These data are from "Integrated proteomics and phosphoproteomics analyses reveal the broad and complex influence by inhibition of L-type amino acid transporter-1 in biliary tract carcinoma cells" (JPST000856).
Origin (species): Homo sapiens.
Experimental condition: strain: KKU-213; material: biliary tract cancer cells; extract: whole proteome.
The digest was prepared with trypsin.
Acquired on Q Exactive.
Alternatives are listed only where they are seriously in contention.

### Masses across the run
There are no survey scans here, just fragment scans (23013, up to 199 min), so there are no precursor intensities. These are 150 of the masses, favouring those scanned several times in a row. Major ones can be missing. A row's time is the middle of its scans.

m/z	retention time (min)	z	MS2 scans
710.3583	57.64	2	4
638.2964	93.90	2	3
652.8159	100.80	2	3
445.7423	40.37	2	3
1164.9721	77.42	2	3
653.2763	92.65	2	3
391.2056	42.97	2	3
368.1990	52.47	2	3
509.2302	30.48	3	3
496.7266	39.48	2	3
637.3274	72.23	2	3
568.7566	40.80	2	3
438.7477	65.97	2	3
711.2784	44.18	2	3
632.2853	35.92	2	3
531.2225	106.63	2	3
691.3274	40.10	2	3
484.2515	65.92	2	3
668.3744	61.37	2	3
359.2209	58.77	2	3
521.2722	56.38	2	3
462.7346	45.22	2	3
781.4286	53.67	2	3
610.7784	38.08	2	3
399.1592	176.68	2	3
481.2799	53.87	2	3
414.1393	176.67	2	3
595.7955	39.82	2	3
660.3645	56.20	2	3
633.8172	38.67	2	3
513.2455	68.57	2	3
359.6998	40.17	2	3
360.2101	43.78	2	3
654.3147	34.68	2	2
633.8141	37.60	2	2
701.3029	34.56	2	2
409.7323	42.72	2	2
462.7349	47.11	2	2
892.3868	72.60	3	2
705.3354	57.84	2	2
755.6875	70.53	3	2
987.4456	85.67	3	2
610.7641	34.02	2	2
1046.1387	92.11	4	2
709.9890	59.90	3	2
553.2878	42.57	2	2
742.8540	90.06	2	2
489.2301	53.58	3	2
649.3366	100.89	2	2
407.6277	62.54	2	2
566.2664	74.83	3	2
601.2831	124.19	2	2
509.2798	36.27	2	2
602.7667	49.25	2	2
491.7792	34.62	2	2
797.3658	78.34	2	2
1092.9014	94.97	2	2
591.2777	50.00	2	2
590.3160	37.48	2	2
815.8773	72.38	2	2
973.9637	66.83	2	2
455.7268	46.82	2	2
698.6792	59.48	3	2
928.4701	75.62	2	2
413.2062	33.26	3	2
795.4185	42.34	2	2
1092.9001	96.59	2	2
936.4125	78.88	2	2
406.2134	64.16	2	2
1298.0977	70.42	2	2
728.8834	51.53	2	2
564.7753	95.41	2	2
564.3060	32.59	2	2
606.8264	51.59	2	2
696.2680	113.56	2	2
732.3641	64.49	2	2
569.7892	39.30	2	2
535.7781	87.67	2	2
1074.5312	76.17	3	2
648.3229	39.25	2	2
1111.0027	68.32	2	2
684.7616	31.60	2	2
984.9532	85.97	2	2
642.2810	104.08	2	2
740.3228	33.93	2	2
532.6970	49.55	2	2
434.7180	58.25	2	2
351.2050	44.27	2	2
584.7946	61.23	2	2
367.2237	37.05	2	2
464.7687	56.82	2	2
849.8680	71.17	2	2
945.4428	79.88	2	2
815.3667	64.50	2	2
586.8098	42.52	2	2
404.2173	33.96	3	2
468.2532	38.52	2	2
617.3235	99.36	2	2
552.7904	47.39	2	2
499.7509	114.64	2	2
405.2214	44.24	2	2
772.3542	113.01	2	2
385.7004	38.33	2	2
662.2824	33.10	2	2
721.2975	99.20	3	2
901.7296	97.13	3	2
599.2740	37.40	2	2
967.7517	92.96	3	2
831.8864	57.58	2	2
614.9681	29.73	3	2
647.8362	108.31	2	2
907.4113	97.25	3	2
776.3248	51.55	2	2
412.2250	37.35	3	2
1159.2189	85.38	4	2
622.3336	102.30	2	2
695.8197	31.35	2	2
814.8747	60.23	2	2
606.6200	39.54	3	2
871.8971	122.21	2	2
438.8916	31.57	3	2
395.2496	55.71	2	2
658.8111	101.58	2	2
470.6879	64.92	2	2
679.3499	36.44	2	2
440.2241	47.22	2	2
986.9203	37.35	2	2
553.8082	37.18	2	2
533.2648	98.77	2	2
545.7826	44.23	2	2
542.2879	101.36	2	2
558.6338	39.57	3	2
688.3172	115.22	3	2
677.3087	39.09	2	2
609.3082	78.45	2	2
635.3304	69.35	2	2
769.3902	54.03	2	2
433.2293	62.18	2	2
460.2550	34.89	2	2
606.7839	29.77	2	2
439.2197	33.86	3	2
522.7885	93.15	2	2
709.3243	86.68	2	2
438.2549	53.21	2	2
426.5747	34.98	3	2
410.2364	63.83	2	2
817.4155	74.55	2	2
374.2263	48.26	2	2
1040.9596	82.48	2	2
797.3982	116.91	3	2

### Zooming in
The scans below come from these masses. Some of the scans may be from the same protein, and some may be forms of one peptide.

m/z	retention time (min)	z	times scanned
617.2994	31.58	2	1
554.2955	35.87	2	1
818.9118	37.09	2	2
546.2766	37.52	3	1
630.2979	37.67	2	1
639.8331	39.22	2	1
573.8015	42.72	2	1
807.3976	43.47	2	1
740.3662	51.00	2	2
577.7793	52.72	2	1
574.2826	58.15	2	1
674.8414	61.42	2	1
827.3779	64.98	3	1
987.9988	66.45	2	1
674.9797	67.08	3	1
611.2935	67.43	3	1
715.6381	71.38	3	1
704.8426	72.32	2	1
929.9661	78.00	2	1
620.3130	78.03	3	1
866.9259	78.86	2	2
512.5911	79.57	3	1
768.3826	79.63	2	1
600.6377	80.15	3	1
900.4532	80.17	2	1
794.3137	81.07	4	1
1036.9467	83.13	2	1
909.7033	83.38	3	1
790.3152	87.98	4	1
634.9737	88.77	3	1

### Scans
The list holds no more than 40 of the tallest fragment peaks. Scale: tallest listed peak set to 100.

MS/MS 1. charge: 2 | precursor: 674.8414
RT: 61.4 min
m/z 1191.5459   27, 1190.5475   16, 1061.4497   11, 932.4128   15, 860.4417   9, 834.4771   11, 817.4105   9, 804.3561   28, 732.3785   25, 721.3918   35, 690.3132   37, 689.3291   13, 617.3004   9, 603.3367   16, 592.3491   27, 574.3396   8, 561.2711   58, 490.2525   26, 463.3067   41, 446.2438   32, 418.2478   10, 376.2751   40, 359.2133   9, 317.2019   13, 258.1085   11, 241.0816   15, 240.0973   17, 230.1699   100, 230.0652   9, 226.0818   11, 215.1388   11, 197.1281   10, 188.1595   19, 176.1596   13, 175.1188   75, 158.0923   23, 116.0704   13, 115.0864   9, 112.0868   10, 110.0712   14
Fragment assignments:
- y1, 175.1188
- y5, 617.3004
- b2, 490.2525
- b3, 603.3367
- b4, 732.3785
- b5, 860.4417
- y1-NH3, 158.0923
- immonium R-NH3, 112.0868
- cleaved tag, 230.1699
Suggested sequence: [TMT6plex]-MELEQANER (very strong, 99%)

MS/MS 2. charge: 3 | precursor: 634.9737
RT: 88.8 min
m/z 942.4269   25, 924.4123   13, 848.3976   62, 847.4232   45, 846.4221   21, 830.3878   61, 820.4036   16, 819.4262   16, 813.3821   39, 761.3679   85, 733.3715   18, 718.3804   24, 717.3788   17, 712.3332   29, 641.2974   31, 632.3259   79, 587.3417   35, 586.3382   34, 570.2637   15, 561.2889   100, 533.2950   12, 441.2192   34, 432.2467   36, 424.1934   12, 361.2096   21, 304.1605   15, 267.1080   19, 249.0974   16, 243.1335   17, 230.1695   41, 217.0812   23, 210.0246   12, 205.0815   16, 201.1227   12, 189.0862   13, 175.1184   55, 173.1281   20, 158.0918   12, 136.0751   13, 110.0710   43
Fragment assignments:
- y1, 175.1184
- y2, 304.1605
- y3, 441.2192
- y4, 570.2637
- y5, 641.2974
- y6, 712.3332
- y7, 813.3821
- y8, 942.4269
- b1, 361.2096
- b2, 432.2467
- b3, 561.2889
- b4, 632.3259
- b5, 761.3679
- b6, 848.3976
- y1-NH3, 158.0918
- y3-NH3, 424.1934
- y8-H2O, 924.4123
- b6-H2O, 830.3878
- a3, 533.2950
- a5, 733.3715
- a6, 820.4036
- SL-CO internal, 173.1281
- ES-CO internal, 189.0862
- SL internal, 201.1227
- ES internal, 217.0812
- LE internal, 243.1335
- EH-H2O internal, 249.0974
- EH internal, 267.1080
- immonium H, 110.0710
- cleaved tag, 230.1695
Suggested sequence: [TMT6plex]-MAEAESLETAAEHER (very strong, 99%)

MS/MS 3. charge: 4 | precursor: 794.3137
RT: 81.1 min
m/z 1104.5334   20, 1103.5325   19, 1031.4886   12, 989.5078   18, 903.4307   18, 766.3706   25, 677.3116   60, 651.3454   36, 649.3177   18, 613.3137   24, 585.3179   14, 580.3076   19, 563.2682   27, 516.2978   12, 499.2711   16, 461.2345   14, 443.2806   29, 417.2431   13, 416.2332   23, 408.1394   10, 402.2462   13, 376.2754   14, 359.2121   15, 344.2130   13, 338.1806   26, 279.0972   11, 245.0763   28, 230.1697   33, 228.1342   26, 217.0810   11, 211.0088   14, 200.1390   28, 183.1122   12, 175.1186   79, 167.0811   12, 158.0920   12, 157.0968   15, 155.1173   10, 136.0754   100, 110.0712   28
Fragment assignments:
- y1, 175.1186
- y3, 417.2431
- y4, 580.3076
- y5, 651.3454
- y6, 766.3706
- y7, 903.4307
- y8, 1031.4886
- b1, 359.2121
- b2, 416.2332
- b3, 563.2682
- b4, 677.3116
- y1-NH3, 158.0920
- b3-CH4SO, 499.2711
- b4-CH4SO, 613.3137
- a4, 649.3177
- DE-CO internal, 217.0810
- DE internal, 245.0763
- YD internal, 279.0972
- YDE internal, 408.1394
- immonium H, 110.0712
- immonium Y, 136.0754
- cleaved tag, 230.1697
Suggested sequence: [TMT6plex]-EGM[Oxidation]NPS[Phospho]YDEYADSDEDQHDAYLER (very weak, 35%); or [TMT6plex]-EGM[Oxidation]NPSYDEYADS[Phospho]DEDQHDAYLER (very weak, 35%); or [TMT6plex]-EGM[Oxidation]NPSY[Phospho]DEYADSDEDQHDAYLER (very weak, 10%); or [TMT6plex]-EGM[Oxidation]NPSYDEY[Phospho]ADSDEDQHDAYLER (very weak, 10%)
Same sequence; the site is what is uncertain.

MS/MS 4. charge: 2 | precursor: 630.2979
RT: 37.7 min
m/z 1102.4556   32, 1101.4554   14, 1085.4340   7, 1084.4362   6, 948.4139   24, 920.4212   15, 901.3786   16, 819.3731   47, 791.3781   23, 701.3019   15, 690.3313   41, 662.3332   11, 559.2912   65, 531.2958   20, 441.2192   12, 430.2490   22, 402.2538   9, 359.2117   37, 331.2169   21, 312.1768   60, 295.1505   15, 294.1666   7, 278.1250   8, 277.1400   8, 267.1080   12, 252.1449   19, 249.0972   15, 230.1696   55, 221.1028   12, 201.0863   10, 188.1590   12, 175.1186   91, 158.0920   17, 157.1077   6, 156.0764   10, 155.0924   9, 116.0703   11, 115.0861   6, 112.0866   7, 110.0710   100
Fragment assignments:
- y1, 175.1186
- y2, 312.1768
- y3, 441.2192
- y5, 701.3019
- y7, 901.3786
- b1, 359.2117
- b2, 430.2490
- b3, 559.2912
- b4, 690.3313
- b5, 819.3731
- b6, 948.4139
- y1-H2O, 157.1077
- y1-NH3, 158.0920
- y2-H2O, 294.1666
- y2-NH3, 295.1505
- a1, 331.2169
- a2, 402.2538
- a3, 531.2958
- a4, 662.3332
- a5, 791.3781
- a6, 920.4212
- AE internal, 201.0863
- EH-H2O internal, 249.0972
- EH internal, 267.1080
- immonium H, 110.0710
- immonium R-NH3, 112.0866
- cleaved tag, 230.1696
Suggested sequence: [TMT6plex]-EAEMEEHR (very strong, 99%)

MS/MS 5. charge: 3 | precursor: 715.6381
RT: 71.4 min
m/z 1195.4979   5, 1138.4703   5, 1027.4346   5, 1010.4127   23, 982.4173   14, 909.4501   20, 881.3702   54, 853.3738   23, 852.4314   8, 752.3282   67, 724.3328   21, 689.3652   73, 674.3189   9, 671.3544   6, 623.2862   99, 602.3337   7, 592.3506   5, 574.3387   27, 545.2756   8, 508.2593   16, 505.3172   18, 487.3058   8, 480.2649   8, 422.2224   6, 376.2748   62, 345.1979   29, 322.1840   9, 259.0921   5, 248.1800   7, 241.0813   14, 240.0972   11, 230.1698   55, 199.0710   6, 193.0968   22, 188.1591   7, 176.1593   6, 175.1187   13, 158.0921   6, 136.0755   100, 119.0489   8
Fragment assignments:
- y1, 376.2748
- y2, 505.3172
- b1, 345.1979
- b2, 508.2593
- b3, 623.2862
- b4, 752.3282
- b5, 881.3702
- b6, 1010.4127
- b7, 1138.4703
- b8, 1195.4979
- y2-H2O, 487.3058
- y3-H3PO4, 574.3387
- y4-H3PO4, 689.3652
- y5-H3PO4, 852.4314
- y6-H3PO4, 909.4501
- a2, 480.2649
- a4, 724.3328
- a5, 853.3738
- a6, 982.4173
- EE-H2O internal, 241.0813
- EE internal, 259.0921
- immonium Y, 136.0755
- cleaved tag, 230.1698
Suggested sequence: [TMT6plex]-DYDEEEQGYDS[Phospho]EK[TMT6plex] (very strong, 99%)

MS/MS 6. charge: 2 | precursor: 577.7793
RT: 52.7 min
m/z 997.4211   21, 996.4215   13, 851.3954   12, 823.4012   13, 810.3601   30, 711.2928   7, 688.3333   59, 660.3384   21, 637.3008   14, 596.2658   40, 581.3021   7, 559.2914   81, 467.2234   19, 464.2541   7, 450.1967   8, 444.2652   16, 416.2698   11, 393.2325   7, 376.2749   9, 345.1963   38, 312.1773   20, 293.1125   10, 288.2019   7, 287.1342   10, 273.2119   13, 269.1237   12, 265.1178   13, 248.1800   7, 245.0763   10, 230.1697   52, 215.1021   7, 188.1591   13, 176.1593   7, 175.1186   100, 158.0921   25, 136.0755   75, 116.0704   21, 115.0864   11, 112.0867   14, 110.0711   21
Fragment assignments:
- y1, 175.1186
- y3, 467.2234
- y4, 596.2658
- y5, 711.2928
- y6, 810.3601
- b1, 345.1963
- b2, 444.2652
- b3, 559.2914
- b4, 688.3333
- b5, 851.3954
- y1-NH3, 158.0921
- y2-NH3, 287.1342
- y3-NH3, 450.1967
- a2, 416.2698
- a4, 660.3384
- a5, 823.4012
- VD internal, 215.1021
- DE internal, 245.0763
- EY-CO internal, 265.1178
- EY internal, 293.1125
- immonium R-NH3, 112.0867
- immonium Y, 136.0755
- cleaved tag, 230.1697
Suggested sequence: [TMT6plex]-DVDEYER (very strong, 99%)

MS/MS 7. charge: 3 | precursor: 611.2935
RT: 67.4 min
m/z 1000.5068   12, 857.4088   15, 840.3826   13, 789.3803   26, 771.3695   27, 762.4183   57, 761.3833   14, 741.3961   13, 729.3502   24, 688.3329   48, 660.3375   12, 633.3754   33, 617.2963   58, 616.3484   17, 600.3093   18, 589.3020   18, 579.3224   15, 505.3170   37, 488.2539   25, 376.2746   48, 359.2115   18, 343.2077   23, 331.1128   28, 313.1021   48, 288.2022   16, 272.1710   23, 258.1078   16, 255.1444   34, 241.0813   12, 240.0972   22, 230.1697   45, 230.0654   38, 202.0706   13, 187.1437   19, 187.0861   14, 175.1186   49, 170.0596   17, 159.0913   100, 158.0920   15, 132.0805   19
Fragment assignments:
- y1, 175.1186
- y2, 272.1710
- y3, 343.2077
- y5, 600.3093
- y6, 729.3502
- y7, 857.4088
- b1, 359.2115
- b2, 488.2539
- b3, 617.2963
- b4, 688.3329
- b5, 789.3803
- y1-NH3, 158.0920
- y2-NH3, 255.1444
- y7-NH3, 840.3826
- b5-H2O, 771.3695
- a3, 589.3020
- a4, 660.3375
- a5, 761.3833
- QE-H2O internal, 240.0972
- QE internal, 258.1078
- immonium W, 159.0913
- cleaved tag, 230.1697
Suggested sequence: [TMT6plex]-EEEATWQEQEAPR (very strong, 99%)

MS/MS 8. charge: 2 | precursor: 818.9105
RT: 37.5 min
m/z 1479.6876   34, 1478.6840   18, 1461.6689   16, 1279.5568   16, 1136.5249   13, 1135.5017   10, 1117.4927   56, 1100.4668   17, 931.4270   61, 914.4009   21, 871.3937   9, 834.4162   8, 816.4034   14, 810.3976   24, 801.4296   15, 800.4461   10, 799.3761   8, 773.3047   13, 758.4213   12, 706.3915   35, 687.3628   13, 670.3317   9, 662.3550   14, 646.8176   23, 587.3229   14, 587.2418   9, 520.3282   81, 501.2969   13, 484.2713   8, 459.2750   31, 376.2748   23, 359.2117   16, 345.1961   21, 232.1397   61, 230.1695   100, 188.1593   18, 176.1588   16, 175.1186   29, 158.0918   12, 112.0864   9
Fragment assignments:
- y1, 376.2748
- y3, 520.3282
- y5, 706.3915
- y9, 1136.5249
- y10²⁺, 646.8176
- b1, 345.1961
- b2, 501.2969
- b4, 687.3628
- b5, 816.4034
- b6, 931.4270
- b8, 1117.4927
- b2-NH3, 484.2713
- b4-NH3, 670.3317
- b5-NH3, 799.3761
- b6-NH3, 914.4009
- b8-NH3, 1100.4668
- prec-NH3²⁺, 810.3976
- immonium R-NH3, 112.0864
- cleaved tag, 230.1695
Suggested sequence: [TMT6plex]-DRGEEDADGSK[TMT6plex] (very strong, 99%)

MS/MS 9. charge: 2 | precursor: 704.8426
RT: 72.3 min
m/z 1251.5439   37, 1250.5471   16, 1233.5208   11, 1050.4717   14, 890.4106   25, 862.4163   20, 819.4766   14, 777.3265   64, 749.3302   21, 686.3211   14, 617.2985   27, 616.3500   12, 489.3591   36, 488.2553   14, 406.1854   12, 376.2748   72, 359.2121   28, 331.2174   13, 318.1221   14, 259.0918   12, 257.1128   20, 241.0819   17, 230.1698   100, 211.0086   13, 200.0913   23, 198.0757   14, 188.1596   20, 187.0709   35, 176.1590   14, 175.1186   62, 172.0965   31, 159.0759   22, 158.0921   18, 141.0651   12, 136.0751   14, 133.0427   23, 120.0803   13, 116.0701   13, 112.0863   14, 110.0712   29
Fragment assignments:
- y1, 175.1186
- y3, 406.1854
- y8, 1050.4717
- b1, 359.2121
- b2, 488.2553
- b3, 617.2985
- b4, 777.3265
- b5, 890.4106
- y1-NH3, 158.0921
- y2-NH3, 318.1221
- a1, 331.2174
- a4, 749.3302
- a5, 862.4163
- immonium R-NH3, 112.0863
- immonium C(cam), 133.0427
- cleaved tag, 230.1698
Suggested sequence: [TMT6plex]-EEEC[Carbamidomethyl]ILAC[Carbamidomethyl]R (very strong, 99%)

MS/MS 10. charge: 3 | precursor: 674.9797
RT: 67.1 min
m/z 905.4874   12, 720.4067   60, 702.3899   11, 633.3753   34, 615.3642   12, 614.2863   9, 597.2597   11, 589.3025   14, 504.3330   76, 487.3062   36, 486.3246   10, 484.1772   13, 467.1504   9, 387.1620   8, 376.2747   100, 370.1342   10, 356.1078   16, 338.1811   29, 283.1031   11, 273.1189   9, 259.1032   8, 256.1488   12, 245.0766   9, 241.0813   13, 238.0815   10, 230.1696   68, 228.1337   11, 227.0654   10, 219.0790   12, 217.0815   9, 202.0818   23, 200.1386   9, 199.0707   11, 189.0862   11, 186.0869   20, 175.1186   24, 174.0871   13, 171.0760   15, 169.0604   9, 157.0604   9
Fragment assignments:
- y1, 376.2747
- y2, 504.3330
- y3, 633.3753
- y4, 720.4067
- y6, 905.4874
- b2, 202.0818
- b3, 259.1032
- b4, 387.1620
- b6, 614.2863
- y2-H2O, 486.3246
- y2-NH3, 487.3062
- y3-H2O, 615.3642
- y4-H2O, 702.3899
- b4-NH3, 370.1342
- b5-NH3, 484.1772
- b6-NH3, 597.2597
- a2, 174.0871
- GQ internal, 186.0869
- SE-CO internal, 189.0862
- SE-H2O internal, 199.0707
- NL-CO internal, 200.1386
- SE internal, 217.0815
- ED-H2O internal, 227.0654
- NL internal, 228.1337
- ED internal, 245.0766
- SGQ internal, 273.1189
- cleaved tag, 230.1696
Suggested sequence: NSGQNLEEDMGQSEQK[TMT6plex] (very strong, 99%)

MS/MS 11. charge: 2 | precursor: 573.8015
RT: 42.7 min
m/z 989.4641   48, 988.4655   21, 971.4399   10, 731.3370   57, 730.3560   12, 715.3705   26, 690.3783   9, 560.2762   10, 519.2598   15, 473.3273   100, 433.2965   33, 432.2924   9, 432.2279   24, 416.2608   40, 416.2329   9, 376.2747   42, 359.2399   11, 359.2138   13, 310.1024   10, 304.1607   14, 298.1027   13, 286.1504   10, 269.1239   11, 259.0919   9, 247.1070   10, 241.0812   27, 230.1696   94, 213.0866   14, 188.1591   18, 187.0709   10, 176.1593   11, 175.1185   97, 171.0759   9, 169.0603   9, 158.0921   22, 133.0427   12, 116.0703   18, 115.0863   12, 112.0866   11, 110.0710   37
Fragment assignments:
- y1, 175.1185
- y3, 359.2399
- y7, 715.3705
- b2, 432.2279
- b3, 519.2598
- y1-NH3, 158.0921
- immonium R-NH3, 112.0866
- cleaved tag, 230.1696
Suggested sequence: [TMT6plex]-SDSGPDLAR (weak, 40%)

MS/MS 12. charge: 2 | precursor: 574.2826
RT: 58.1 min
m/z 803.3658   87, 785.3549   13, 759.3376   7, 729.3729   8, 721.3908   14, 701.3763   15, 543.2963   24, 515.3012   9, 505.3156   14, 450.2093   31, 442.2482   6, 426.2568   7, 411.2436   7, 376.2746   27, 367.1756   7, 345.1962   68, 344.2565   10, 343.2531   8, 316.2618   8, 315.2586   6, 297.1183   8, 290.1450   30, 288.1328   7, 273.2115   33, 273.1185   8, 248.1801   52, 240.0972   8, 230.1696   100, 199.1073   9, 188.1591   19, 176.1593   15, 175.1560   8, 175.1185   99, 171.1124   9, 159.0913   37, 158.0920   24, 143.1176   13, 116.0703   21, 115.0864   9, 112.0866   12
Fragment assignments:
- y1, 175.1185
- y2, 290.1450
- y6, 803.3658
- b1, 345.1962
- b2, 442.2482
- b3, 543.2963
- b4, 729.3729
- y1-NH3, 158.0920
- y2-NH3, 273.1185
- y6-H2O, 785.3549
- a3, 515.3012
- a4, 701.3763
- PT-CO internal, 171.1124
- PT internal, 199.1073
- TW internal, 288.1328
- immonium R-NH3, 112.0866
- immonium W, 159.0913
- cleaved tag, 230.1696
Suggested sequence: [TMT6plex]-DPTWEDR (very strong, 99%)

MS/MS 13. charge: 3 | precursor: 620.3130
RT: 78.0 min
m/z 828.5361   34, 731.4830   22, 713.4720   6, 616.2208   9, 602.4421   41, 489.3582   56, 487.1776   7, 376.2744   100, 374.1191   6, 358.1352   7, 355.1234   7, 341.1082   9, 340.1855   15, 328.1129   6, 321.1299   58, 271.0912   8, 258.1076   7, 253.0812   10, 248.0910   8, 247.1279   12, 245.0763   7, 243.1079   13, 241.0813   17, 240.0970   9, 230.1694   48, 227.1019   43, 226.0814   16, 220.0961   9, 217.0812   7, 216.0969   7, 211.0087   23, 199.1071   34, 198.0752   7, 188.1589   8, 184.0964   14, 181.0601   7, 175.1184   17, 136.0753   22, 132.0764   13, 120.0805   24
Fragment assignments:
- y1, 376.2744
- y2, 489.3582
- y3, 602.4421
- y4, 731.4830
- y5, 828.5361
- b2, 243.1079
- b3, 358.1352
- b4, 487.1776
- b5, 616.2208
- y4-H2O, 713.4720
- b2-NH3, 226.0814
- b3-NH3, 341.1082
- PE-CO internal, 199.1071
- SQ internal, 216.0969
- ES internal, 217.0812
- PE internal, 227.1019
- QE-H2O internal, 240.0970
- DE internal, 245.0763
- QE internal, 258.1076
- PEL internal, 340.1855
- DEE internal, 374.1191
- cleaved tag, 230.1694
Suggested sequence: NQDEESQEAPELLK[TMT6plex] (very strong, 99%)

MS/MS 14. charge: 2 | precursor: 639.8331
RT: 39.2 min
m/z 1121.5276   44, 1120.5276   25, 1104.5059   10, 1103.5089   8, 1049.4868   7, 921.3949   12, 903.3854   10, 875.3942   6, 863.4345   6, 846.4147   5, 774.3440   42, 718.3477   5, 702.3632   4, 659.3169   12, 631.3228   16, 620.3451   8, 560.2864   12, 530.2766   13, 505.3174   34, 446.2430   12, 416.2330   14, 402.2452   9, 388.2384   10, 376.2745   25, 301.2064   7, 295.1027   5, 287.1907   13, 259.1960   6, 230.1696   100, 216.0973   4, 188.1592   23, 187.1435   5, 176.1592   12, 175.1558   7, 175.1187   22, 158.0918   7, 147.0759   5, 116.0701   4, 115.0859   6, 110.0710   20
Fragment assignments:
- y1, 376.2745
- y2, 505.3174
- y3, 620.3451
- y5, 863.4345
- b1, 287.1907
- b2, 416.2330
- b3, 530.2766
- b4, 659.3169
- b5, 774.3440
- b6, 903.3854
- a1, 259.1960
- a2, 388.2384
- a6, 875.3942
- prec-NH3²⁺, 631.3228
- cleaved tag, 230.1696
Suggested sequence: [TMT6plex]-GENEDEK[TMT6plex] (very strong, 99%)

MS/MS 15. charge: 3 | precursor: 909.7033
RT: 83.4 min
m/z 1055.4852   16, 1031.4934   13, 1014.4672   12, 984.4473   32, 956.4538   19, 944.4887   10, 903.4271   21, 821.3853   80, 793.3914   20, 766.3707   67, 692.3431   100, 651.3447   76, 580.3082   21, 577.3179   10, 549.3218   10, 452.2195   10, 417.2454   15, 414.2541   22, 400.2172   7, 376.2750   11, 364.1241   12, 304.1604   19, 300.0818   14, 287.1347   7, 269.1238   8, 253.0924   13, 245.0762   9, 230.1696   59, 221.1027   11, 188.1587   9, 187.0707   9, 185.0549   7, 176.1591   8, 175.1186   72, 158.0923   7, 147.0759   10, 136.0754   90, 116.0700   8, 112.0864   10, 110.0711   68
Fragment assignments:
- y1, 175.1186
- y2, 304.1604
- y3, 417.2454
- y4, 580.3082
- y5, 651.3447
- y6, 766.3707
- y7, 903.4271
- y7²⁺, 452.2195
- y8, 1031.4934
- b2, 414.2541
- b3, 577.3179
- b4, 692.3431
- b5, 821.3853
- b6, 984.4473
- b7, 1055.4852
- y1-NH3, 158.0923
- y2-NH3, 287.1347
- y3-NH3, 400.2172
- y8-NH3, 1014.4672
- a3, 549.3218
- a5, 793.3914
- a6, 956.4538
- AD internal, 187.0707
- DE internal, 245.0762
- HD internal, 253.0924
- immonium H, 110.0711
- immonium R-NH3, 112.0864
- immonium Y, 136.0754
- cleaved tag, 230.1696
Suggested sequence: [TMT6plex]-PSYDEYADS[Phospho]DEDQHDAYLER (very strong, 99%)

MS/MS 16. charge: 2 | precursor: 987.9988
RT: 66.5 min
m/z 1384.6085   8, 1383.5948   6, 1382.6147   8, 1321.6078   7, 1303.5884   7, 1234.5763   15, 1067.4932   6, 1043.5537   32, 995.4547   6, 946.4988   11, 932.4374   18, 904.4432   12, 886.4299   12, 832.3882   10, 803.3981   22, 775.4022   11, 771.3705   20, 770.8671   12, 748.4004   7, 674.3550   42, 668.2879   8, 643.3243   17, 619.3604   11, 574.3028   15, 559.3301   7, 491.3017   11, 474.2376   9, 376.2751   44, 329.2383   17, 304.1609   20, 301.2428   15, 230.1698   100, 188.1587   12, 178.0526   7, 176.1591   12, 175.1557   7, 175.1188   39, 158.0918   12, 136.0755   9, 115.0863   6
Fragment assignments:
- y1, 376.2751
- y2, 491.3017
- y3, 619.3604
- y4, 748.4004
- y6, 946.4988
- y7, 1043.5537
- b1, 329.2383
- b3, 559.3301
- b4, 674.3550
- b5, 803.3981
- b6, 932.4374
- a1, 301.2428
- a5, 775.4022
- a6, 904.4432
- PPTEQD internal, 668.2879
- cleaved tag, 230.1698
Suggested sequence: [TMT6plex]-VTEDEEPPTEQDK[TMT6plex] (very strong, 99%)

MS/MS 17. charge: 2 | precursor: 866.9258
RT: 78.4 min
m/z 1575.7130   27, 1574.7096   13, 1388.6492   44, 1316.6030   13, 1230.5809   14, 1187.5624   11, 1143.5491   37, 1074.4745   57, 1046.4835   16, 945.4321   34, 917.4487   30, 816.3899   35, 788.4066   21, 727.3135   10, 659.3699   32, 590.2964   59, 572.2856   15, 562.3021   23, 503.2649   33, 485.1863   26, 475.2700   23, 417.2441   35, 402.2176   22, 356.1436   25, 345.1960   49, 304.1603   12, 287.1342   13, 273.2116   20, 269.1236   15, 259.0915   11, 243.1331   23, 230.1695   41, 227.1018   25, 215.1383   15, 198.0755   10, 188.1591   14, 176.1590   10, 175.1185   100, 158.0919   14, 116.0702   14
Fragment assignments:
- y1, 175.1185
- y2, 304.1603
- y3, 417.2441
- y5, 659.3699
- y6, 788.4066
- y7, 917.4487
- y9, 1143.5491
- y10, 1230.5809
- y12, 1388.6492
- b1, 345.1960
- b2, 402.2176
- b3, 503.2649
- b4, 590.2964
- b6, 816.3899
- b7, 945.4321
- b8, 1074.4745
- b9, 1187.5624
- b10, 1316.6030
- y1-NH3, 158.0919
- y2-NH3, 287.1342
- a3, 475.2700
- a4, 562.3021
- a8, 1046.4835
- EI-CO internal, 215.1383
- PE internal, 227.1018
- EI internal, 243.1331
- EE internal, 259.0915
- PEE internal, 356.1436
- PEEE internal, 485.1863
- PEEEIE internal, 727.3135
- cleaved tag, 230.1695
Suggested sequence: [TMT6plex]-DGTSPEEEIEIER (very strong, 99%)

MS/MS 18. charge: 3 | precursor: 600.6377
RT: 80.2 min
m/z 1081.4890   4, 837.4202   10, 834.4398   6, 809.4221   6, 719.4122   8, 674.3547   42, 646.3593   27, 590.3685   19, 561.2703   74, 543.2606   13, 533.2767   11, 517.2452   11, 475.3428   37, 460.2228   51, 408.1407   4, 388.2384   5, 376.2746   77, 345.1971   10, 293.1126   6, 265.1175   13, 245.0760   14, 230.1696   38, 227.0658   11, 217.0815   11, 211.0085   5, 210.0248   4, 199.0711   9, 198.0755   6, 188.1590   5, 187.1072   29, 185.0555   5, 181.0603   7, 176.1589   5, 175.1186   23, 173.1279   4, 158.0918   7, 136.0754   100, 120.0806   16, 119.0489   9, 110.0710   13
Fragment assignments:
- y1, 376.2746
- y2, 475.3428
- y3, 590.3685
- y4, 719.4122
- y5, 834.4398
- b1, 345.1971
- b2, 460.2228
- b3, 561.2703
- b4, 674.3547
- b5, 837.4202
- b7, 1081.4890
- b3-H2O, 543.2606
- a3, 533.2767
- a4, 646.3593
- a5, 809.4221
- DT-H2O internal, 199.0711
- DT internal, 217.0815
- ED-H2O internal, 227.0658
- ED internal, 245.0760
- YE-CO internal, 265.1175
- YE internal, 293.1126
- YED internal, 408.1407
- immonium Y, 136.0754
- cleaved tag, 230.1696
Suggested sequence: [TMT6plex]-DDTIYEDEDVK[TMT6plex] (very strong, 99%)

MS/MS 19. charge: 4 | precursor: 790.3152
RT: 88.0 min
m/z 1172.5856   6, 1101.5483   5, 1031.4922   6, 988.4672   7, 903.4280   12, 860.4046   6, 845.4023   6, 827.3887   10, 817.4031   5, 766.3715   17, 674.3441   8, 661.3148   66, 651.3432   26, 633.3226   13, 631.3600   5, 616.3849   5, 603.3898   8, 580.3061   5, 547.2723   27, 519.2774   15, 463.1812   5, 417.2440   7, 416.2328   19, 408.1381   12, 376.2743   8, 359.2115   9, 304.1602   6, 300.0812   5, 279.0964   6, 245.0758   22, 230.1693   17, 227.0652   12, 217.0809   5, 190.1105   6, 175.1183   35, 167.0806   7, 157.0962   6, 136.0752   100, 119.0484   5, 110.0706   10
Against scan 15, the neutral mass is about 431.14 Da heavier. Recurring here: scan 15's y1, y2, y3, y4, y5, y6, y7 and y8. Shifted by that mass: that scan's b2 to 845.4023 (b6 here).
Fragment assignments:
- y1, 175.1183
- y2, 304.1602
- y3, 417.2440
- y4, 580.3061
- y5, 651.3432
- y6, 766.3715
- y7, 903.4280
- y8, 1031.4922
- b1, 359.2115
- b2, 416.2328
- b3, 547.2723
- b4, 661.3148
- b6, 845.4023
- b6-H2O, 827.3887
- a3, 519.2774
- a4, 633.3226
- a6, 817.4031
- DE-CO internal, 217.0809
- DE-H2O internal, 227.0652
- DE internal, 245.0758
- YD internal, 279.0964
- YDE internal, 408.1381
- PSYD internal, 463.1812
- immonium H, 110.0706
- immonium Y, 136.0752
- cleaved tag, 230.1693
Suggested sequence: [TMT6plex]-EGMNPSYDEYADS[Phospho]DEDQHDAYLER (weak, 50%); or [TMT6plex]-EGMNPSYDEY[Phospho]ADSDEDQHDAYLER (very weak, 25%); or [TMT6plex]-EGMNPSY[Phospho]DEYADSDEDQHDAYLER (very weak, 15%); or [TMT6plex]-EGMNPS[Phospho]YDEYADSDEDQHDAYLER (very weak, 10%)
Same sequence; the site is what is uncertain.

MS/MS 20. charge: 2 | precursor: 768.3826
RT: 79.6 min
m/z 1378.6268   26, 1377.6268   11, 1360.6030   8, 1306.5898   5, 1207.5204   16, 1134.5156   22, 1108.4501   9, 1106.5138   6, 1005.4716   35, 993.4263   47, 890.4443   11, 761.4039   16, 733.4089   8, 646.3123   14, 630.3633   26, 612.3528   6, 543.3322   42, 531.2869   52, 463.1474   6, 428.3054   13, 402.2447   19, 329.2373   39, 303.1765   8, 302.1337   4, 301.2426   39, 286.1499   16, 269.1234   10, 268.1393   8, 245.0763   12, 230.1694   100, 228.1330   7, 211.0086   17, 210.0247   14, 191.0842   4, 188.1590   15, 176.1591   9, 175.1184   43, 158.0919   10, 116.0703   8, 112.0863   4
Fragment assignments:
- y1, 175.1184
- y2, 303.1765
- y3, 402.2447
- y4, 531.2869
- y5, 646.3123
- y8, 993.4263
- y9, 1108.4501
- y10, 1207.5204
- b1, 329.2373
- b2, 428.3054
- b3, 543.3322
- b4, 630.3633
- b5, 761.4039
- b6, 890.4443
- b7, 1005.4716
- b8, 1134.5156
- y1-NH3, 158.0919
- y2-NH3, 286.1499
- b4-H2O, 612.3528
- a1, 301.2426
- a5, 733.4089
- a8, 1106.5138
- VQ internal, 228.1330
- ED internal, 245.0763
- VDS internal, 302.1337
- DSME internal, 463.1474
- immonium R-NH3, 112.0863
- cleaved tag, 230.1694
Suggested sequence: [TMT6plex]-VVDSMEDEVQR (very strong, 99%)

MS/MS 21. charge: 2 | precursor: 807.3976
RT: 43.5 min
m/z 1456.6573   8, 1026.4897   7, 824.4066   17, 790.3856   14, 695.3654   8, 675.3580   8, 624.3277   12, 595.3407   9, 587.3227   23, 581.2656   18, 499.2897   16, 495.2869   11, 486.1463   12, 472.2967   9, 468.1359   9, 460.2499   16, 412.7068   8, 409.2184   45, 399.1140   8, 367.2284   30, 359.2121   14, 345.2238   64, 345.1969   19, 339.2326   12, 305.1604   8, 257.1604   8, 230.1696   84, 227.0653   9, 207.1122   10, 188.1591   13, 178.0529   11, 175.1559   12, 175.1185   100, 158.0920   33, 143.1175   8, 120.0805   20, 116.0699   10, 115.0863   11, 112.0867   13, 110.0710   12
Fragment assignments:
- y1, 175.1185
- y3, 345.2238
- y4, 460.2499
- y7, 790.3856
- b1, 367.2284
- b2, 495.2869
- b3, 624.3277
- b4, 695.3654
- b5, 824.4066
- b7, 1026.4897
- y1-NH3, 158.0920
- y2-NH3, 257.1604
- a1, 339.2326
- immonium H, 110.0710
- immonium R-NH3, 112.0867
- cleaved tag, 230.1696
Suggested sequence: [TMT6plex]-HQEAEMAQN[Deamidated]AVR (very strong, 99%)

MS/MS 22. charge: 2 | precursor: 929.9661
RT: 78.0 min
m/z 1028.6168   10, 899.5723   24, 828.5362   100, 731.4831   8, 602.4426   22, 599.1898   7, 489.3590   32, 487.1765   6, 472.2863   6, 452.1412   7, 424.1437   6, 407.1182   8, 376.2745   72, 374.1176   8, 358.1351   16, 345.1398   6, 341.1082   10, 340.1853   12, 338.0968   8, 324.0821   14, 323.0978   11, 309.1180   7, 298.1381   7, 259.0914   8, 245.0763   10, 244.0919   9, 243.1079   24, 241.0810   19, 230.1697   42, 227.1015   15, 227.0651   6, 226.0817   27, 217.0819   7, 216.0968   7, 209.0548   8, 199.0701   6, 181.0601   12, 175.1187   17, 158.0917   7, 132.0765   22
Same neutral mass as scan 13, in a different charge state and at about the same time. The peaks in common include that scan's b2, b3, b4, y1, y2, y3, y4 and y5.
Fragment assignments:
- y1, 376.2745
- y2, 489.3590
- y3, 602.4426
- y4, 731.4831
- y5, 828.5362
- y6, 899.5723
- y7, 1028.6168
- b2, 243.1079
- b3, 358.1351
- b4, 487.1765
- b2-NH3, 226.0817
- b3-NH3, 341.1082
- b5-NH3, 599.1898
- ES-H2O internal, 199.0701
- SQ internal, 216.0968
- ES internal, 217.0819
- DE-H2O internal, 227.0651
- PE internal, 227.1015
- EE-H2O internal, 241.0810
- QD internal, 244.0919
- DE internal, 245.0763
- EE internal, 259.0914
- EAP internal, 298.1381
- PEL internal, 340.1853
- ESQ internal, 345.1398
- DEE internal, 374.1176
- cleaved tag, 230.1697
Suggested sequence: NQDEESQEAPELLK[TMT6plex] (very strong, 99%)

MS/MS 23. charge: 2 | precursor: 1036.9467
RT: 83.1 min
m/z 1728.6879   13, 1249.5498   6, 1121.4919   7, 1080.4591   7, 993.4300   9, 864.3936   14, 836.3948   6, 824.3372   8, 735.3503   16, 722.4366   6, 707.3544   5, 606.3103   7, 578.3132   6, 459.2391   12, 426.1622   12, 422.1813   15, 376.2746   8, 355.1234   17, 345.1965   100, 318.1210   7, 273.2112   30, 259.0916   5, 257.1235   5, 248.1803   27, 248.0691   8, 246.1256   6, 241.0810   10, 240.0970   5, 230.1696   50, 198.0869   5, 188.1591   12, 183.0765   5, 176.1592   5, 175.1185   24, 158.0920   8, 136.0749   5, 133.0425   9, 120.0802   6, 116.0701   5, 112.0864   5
Fragment assignments:
- y1, 175.1185
- y3, 422.1813
- y6, 824.3372
- y8, 1080.4591
- y13, 1728.6879
- b1, 345.1965
- b2, 459.2391
- b3, 606.3103
- b4, 735.3503
- b5, 864.3936
- b6, 993.4300
- b7, 1121.4919
- b8, 1249.5498
- y1-NH3, 158.0920
- y2-NH3, 318.1210
- a3, 578.3132
- a4, 707.3544
- a5, 836.3948
- EE-H2O internal, 241.0810
- SC[Carbamidomethyl] internal, 248.0691
- QQ internal, 257.1235
- EE internal, 259.0916
- immonium R-NH3, 112.0864
- immonium F, 120.0802
- immonium C(cam), 133.0425
- cleaved tag, 230.1696
Suggested sequence: [TMT6plex]-N[Deamidated]NFEEEQQC[Carbamidomethyl]LESC[Carbamidomethyl]R (very strong, 99%)

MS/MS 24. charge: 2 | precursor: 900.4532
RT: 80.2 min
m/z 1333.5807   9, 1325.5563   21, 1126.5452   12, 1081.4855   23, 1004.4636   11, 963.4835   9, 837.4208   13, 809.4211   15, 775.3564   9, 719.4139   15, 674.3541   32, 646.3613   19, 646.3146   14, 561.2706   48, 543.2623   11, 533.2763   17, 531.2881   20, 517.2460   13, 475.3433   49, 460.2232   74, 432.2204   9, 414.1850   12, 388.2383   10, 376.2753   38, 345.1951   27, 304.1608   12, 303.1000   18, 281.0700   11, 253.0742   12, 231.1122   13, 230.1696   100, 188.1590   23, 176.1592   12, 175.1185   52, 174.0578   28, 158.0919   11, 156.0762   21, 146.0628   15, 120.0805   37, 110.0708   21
Same neutral mass as scan 18, in a different charge state and at about the same time. Shared peaks include scan 18's b2, b3, b4, b5, b7, y1, y2 and y4.
Fragment assignments:
- y1, 376.2753
- y2, 475.3433
- y4, 719.4139
- y6, 963.4835
- y7, 1126.5452
- b1, 345.1951
- b2, 460.2232
- b3, 561.2706
- b4, 674.3541
- b5, 837.4208
- b7, 1081.4855
- b9, 1325.5563
- b3-H2O, 543.2623
- a3, 533.2763
- a4, 646.3613
- a5, 809.4211
- cleaved tag, 230.1696
Suggested sequence: [TMT6plex]-DDTIYEDEDVK[TMT6plex] (very strong, 99%)

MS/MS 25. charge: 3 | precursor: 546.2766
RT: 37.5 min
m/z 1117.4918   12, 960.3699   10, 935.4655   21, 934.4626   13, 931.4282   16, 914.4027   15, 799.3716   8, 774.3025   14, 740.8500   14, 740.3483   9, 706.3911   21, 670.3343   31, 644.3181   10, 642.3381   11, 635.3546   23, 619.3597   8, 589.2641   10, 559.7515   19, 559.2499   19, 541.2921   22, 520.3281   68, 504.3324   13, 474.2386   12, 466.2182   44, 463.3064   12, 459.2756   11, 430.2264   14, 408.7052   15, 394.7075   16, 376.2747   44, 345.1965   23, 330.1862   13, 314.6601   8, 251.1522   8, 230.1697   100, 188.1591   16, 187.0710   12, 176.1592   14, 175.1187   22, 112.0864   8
Same neutral mass as scan 8, in a different charge state and at about the same time. Recurring here: scan 8's b1, b6, b8, y1, y3 and y5.
Fragment assignments:
- y1, 376.2747
- y2, 463.3064
- y3, 520.3281
- y4, 635.3546
- y5, 706.3911
- b1, 345.1965
- b2²⁺, 251.1522
- b5²⁺, 408.7052
- b6, 931.4282
- b6²⁺, 466.2182
- b8, 1117.4918
- b8²⁺, 559.2499
- b3-NH3, 541.2921
- b4-NH3, 670.3343
- b5-NH3, 799.3716
- b6-NH3, 914.4027
- GE internal, 187.0710
- immonium R-NH3, 112.0864
- cleaved tag, 230.1697
- b8²⁺ M+1, 559.7515
Suggested sequence: [TMT6plex]-DRGEEDADGSK[TMT6plex] (very strong, 99%)

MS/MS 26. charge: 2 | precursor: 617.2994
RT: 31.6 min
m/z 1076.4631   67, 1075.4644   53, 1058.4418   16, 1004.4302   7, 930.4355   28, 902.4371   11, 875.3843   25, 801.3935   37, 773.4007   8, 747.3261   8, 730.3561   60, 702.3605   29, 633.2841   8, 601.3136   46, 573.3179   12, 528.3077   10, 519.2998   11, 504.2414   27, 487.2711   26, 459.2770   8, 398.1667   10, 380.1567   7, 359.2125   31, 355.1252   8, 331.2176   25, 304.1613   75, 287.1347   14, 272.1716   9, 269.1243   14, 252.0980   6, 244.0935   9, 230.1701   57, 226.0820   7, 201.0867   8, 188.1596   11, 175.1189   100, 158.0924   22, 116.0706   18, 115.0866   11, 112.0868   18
Fragment assignments:
- y1, 175.1189
- y2, 304.1613
- y4, 504.2414
- y5, 633.2841
- y6, 747.3261
- y7, 875.3843
- b1, 359.2125
- b2, 487.2711
- b3, 601.3136
- b4, 730.3561
- b5, 801.3935
- b6, 930.4355
- y1-NH3, 158.0924
- y2-NH3, 287.1347
- a1, 331.2176
- a2, 459.2770
- a3, 573.3179
- a4, 702.3605
- a5, 773.4007
- a6, 902.4371
- EA internal, 201.0867
- NE-H2O internal, 226.0820
- NE internal, 244.0935
- immonium R-NH3, 112.0868
- cleaved tag, 230.1701
Suggested sequence: [TMT6plex]-EQNEAEER (very strong, 99%)

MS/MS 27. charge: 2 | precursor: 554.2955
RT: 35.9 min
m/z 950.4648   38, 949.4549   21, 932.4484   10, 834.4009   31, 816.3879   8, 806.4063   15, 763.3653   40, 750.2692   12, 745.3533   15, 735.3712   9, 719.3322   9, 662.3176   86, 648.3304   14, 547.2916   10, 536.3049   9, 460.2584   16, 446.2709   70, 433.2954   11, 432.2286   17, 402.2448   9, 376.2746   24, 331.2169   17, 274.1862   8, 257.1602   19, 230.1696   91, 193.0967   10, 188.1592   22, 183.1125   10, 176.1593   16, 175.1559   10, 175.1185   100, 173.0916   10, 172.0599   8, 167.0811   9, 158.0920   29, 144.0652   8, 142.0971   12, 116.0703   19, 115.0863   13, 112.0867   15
Fragment assignments:
- y1, 175.1185
- y2, 274.1862
- y4, 446.2709
- y6, 648.3304
- b1, 331.2169
- b2, 460.2584
- b3, 547.2916
- b4, 662.3176
- b5, 763.3653
- b6, 834.4009
- y1-NH3, 158.0920
- y2-NH3, 257.1602
- b5-H2O, 745.3533
- b6-H2O, 816.3879
- a5, 735.3712
- a6, 806.4063
- TA internal, 173.0916
- immonium R-NH3, 112.0867
- cleaved tag, 230.1696
Suggested sequence: [TMT6plex]-TESDTAVR (very strong, 99%)

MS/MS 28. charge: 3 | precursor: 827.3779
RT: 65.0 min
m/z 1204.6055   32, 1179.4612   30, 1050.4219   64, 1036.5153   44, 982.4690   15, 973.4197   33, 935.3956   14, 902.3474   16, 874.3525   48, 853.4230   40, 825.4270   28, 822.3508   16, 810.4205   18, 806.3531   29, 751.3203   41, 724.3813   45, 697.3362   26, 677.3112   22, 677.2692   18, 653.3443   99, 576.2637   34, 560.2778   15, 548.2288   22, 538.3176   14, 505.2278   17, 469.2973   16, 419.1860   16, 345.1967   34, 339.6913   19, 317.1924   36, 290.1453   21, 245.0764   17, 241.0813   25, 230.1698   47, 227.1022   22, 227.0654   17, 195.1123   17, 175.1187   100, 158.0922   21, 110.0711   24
Fragment assignments:
- y1, 175.1187
- y3, 317.1924
- y5, 560.2778
- y6, 697.3362
- y7, 810.4205
- y9, 1036.5153
- y11, 1204.6055
- b1, 345.1967
- b2, 505.2278
- b3, 576.2637
- b4, 677.3112
- b5, 806.3531
- b6, 935.3956
- b7, 1050.4219
- b8, 1179.4612
- y1-NH3, 158.0922
- PP internal, 195.1123
- ED-H2O internal, 227.0654
- EP internal, 227.1022
- ED internal, 245.0764
- immonium H, 110.0711
- cleaved tag, 230.1698
Suggested sequence: [TMT6plex]-DC[Carbamidomethyl]ATEEDEPPAPELHQDAAR (very strong, 99%)

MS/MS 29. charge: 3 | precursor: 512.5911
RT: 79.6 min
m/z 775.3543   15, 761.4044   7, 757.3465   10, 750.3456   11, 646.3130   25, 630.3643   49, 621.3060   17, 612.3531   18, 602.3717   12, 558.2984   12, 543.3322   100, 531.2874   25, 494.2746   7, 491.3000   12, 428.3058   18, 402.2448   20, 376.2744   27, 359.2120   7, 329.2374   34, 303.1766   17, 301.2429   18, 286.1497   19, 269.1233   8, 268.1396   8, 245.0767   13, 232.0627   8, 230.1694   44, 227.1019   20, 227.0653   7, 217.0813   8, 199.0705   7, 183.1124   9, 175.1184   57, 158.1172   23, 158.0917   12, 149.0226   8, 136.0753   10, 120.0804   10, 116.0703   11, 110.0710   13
Same neutral mass as scan 20, at another charge and at about the same time. Recurring here: that scan's b3, b4, b5, y1, y2, y3, y4 and y5.
Fragment assignments:
- y1, 175.1184
- y2, 303.1766
- y3, 402.2448
- y4, 531.2874
- y5, 646.3130
- y6, 775.3543
- b1, 329.2374
- b2, 428.3058
- b3, 543.3322
- b4, 630.3643
- b5, 761.4044
- y1-NH3, 158.0917
- y2-NH3, 286.1497
- y6-H2O, 757.3465
- b4-H2O, 612.3531
- a1, 301.2429
- a4, 602.3717
- ED-CO internal, 217.0813
- ED-H2O internal, 227.0653
- ED internal, 245.0767
- cleaved tag, 230.1694
Suggested sequence: [TMT6plex]-VVDSMEDEVQR (very strong, 99%)

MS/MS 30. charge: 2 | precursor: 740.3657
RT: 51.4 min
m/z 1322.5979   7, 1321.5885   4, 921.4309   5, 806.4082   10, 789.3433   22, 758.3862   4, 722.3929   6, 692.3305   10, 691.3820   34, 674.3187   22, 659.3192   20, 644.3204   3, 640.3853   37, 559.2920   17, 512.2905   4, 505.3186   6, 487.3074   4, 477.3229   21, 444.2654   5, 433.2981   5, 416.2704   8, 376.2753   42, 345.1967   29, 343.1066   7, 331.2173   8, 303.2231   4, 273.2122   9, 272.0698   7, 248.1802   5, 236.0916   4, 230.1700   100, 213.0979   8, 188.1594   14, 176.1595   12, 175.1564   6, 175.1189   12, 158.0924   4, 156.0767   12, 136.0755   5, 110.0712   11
Fragment assignments:
- y1, 376.2753
- y2, 505.3186
- y4, 691.3820
- y5, 806.4082
- y6, 921.4309
- b1, 345.1967
- b2, 444.2654
- b3, 559.2920
- b4, 674.3187
- b5, 789.3433
- y2-H2O, 487.3074
- a2, 416.2704
- cleaved tag, 230.1700
Suggested sequence: [TMT6plex]-DVDDDGEEK[TMT6plex] (very strong, 99%)

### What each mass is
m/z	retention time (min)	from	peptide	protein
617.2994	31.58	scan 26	[TMT6plex]-EQNEAEER	ZNF638
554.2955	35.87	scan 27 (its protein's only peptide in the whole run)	[TMT6plex]-TESDTAVR	ROCK1 (rests on one peptide)
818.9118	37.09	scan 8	[TMT6plex]-DRGEEDADGSK[TMT6plex]	EIF4G1
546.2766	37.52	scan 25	[TMT6plex]-DRGEEDADGSK[TMT6plex]	EIF4G1
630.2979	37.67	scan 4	[TMT6plex]-EAEMEEHR	EIF4G1
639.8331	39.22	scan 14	[TMT6plex]-GENEDEK[TMT6plex]	MICAL2 (or a close relative)
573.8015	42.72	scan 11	[TMT6plex]-SDSGPDLAR (only a guess)	ESF1, if the peptide is right
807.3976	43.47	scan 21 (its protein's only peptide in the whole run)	[TMT6plex]-HQEAEMAQN[Deamidated]AVR	CTNNB1 (rests on one peptide)
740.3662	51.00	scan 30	[TMT6plex]-DVDDDGEEK[TMT6plex]	ABCF1
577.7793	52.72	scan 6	[TMT6plex]-DVDEYER	SPEN
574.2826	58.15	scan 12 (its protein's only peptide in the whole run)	[TMT6plex]-DPTWEDR	RETSAT (rests on one peptide)
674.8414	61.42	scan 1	[TMT6plex]-MELEQANER	CDYL (or a close relative)
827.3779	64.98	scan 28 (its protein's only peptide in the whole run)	[TMT6plex]-DC[Carbamidomethyl]ATEEDEPPAPELHQDAAR	TBC1D9B (rests on one peptide)
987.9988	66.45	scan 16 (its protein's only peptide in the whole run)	[TMT6plex]-VTEDEEPPTEQDK[TMT6plex]	IPO11 (rests on one peptide)
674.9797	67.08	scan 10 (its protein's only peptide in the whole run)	NSGQNLEEDMGQSEQK[TMT6plex]	GRPEL1 (rests on one peptide)
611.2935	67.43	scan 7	[TMT6plex]-EEEATWQEQEAPR	MICAL2
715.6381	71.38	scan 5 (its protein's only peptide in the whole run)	[TMT6plex]-DYDEEEQGYDS[Phospho]EK[TMT6plex]	SRSF11 (rests on one peptide)
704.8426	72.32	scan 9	[TMT6plex]-EEEC[Carbamidomethyl]ILAC[Carbamidomethyl]R	SPINT1
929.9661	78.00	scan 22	NQDEESQEAPELLK[TMT6plex]	ABCF1
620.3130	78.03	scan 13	NQDEESQEAPELLK[TMT6plex]	ABCF1
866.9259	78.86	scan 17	[TMT6plex]-DGTSPEEEIEIER	ESF1
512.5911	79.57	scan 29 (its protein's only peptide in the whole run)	[TMT6plex]-VVDSMEDEVQR	FARSA (rests on one peptide)
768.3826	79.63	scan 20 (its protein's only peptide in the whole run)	[TMT6plex]-VVDSMEDEVQR	FARSA (rests on one peptide)
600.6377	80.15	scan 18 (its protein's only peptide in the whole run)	[TMT6plex]-DDTIYEDEDVK[TMT6plex]	UQCRB (rests on one peptide)
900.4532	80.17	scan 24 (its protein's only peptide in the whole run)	[TMT6plex]-DDTIYEDEDVK[TMT6plex]	UQCRB (rests on one peptide)
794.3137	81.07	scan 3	[TMT6plex]-EGM[Oxidation]NPS[Phospho]YDEYADSDEDQHDAYLER (site uncertain)	SSRP1
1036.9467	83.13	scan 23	[TMT6plex]-N[Deamidated]NFEEEQQC[Carbamidomethyl]LESC[Carbamidomethyl]R	SPINT1
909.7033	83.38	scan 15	[TMT6plex]-PSYDEYADS[Phospho]DEDQHDAYLER	SSRP1
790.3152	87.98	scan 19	[TMT6plex]-EGMNPSYDEYADS[Phospho]DEDQHDAYLER (site uncertain)	SSRP1
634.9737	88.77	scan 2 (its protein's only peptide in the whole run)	[TMT6plex]-MAEAESLETAAEHER	EXOC6B (rests on one peptide)

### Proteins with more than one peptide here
- Scans 3, 15 and 19: 2 peptides of FACT complex subunit SSRP1 (SSRP1, Q08945). These scans cover residues 432-455 of its 709 residues.
- Scans 4, 8 and 25: 2 peptides of Eukaryotic translation initiation factor 4 gamma 1 (EIF4G1, Q04637). These scans cover residues 746-756 and 1008-1015 of its 1599 residues.
- Scans 7 and 14: 2 peptides of [F-actin]-monooxygenase MICAL2 (MICAL2, O94851). These scans cover residues 2-8 and 1077-1089 of its 1957 residues. 1 of the peptides could also come from a close relative.
- Scans 9 and 23: 2 peptides of Kunitz-type protease inhibitor 1 (SPINT1, O43278). These scans cover residues 293-301 and 429-442 of its 529 residues.
- Scans 13, 22 and 30: 2 peptides of ATP-binding cassette sub-family F member 1 (ABCF1, Q8NE71). These scans cover residues 87-95 and 590-603 of its 845 residues.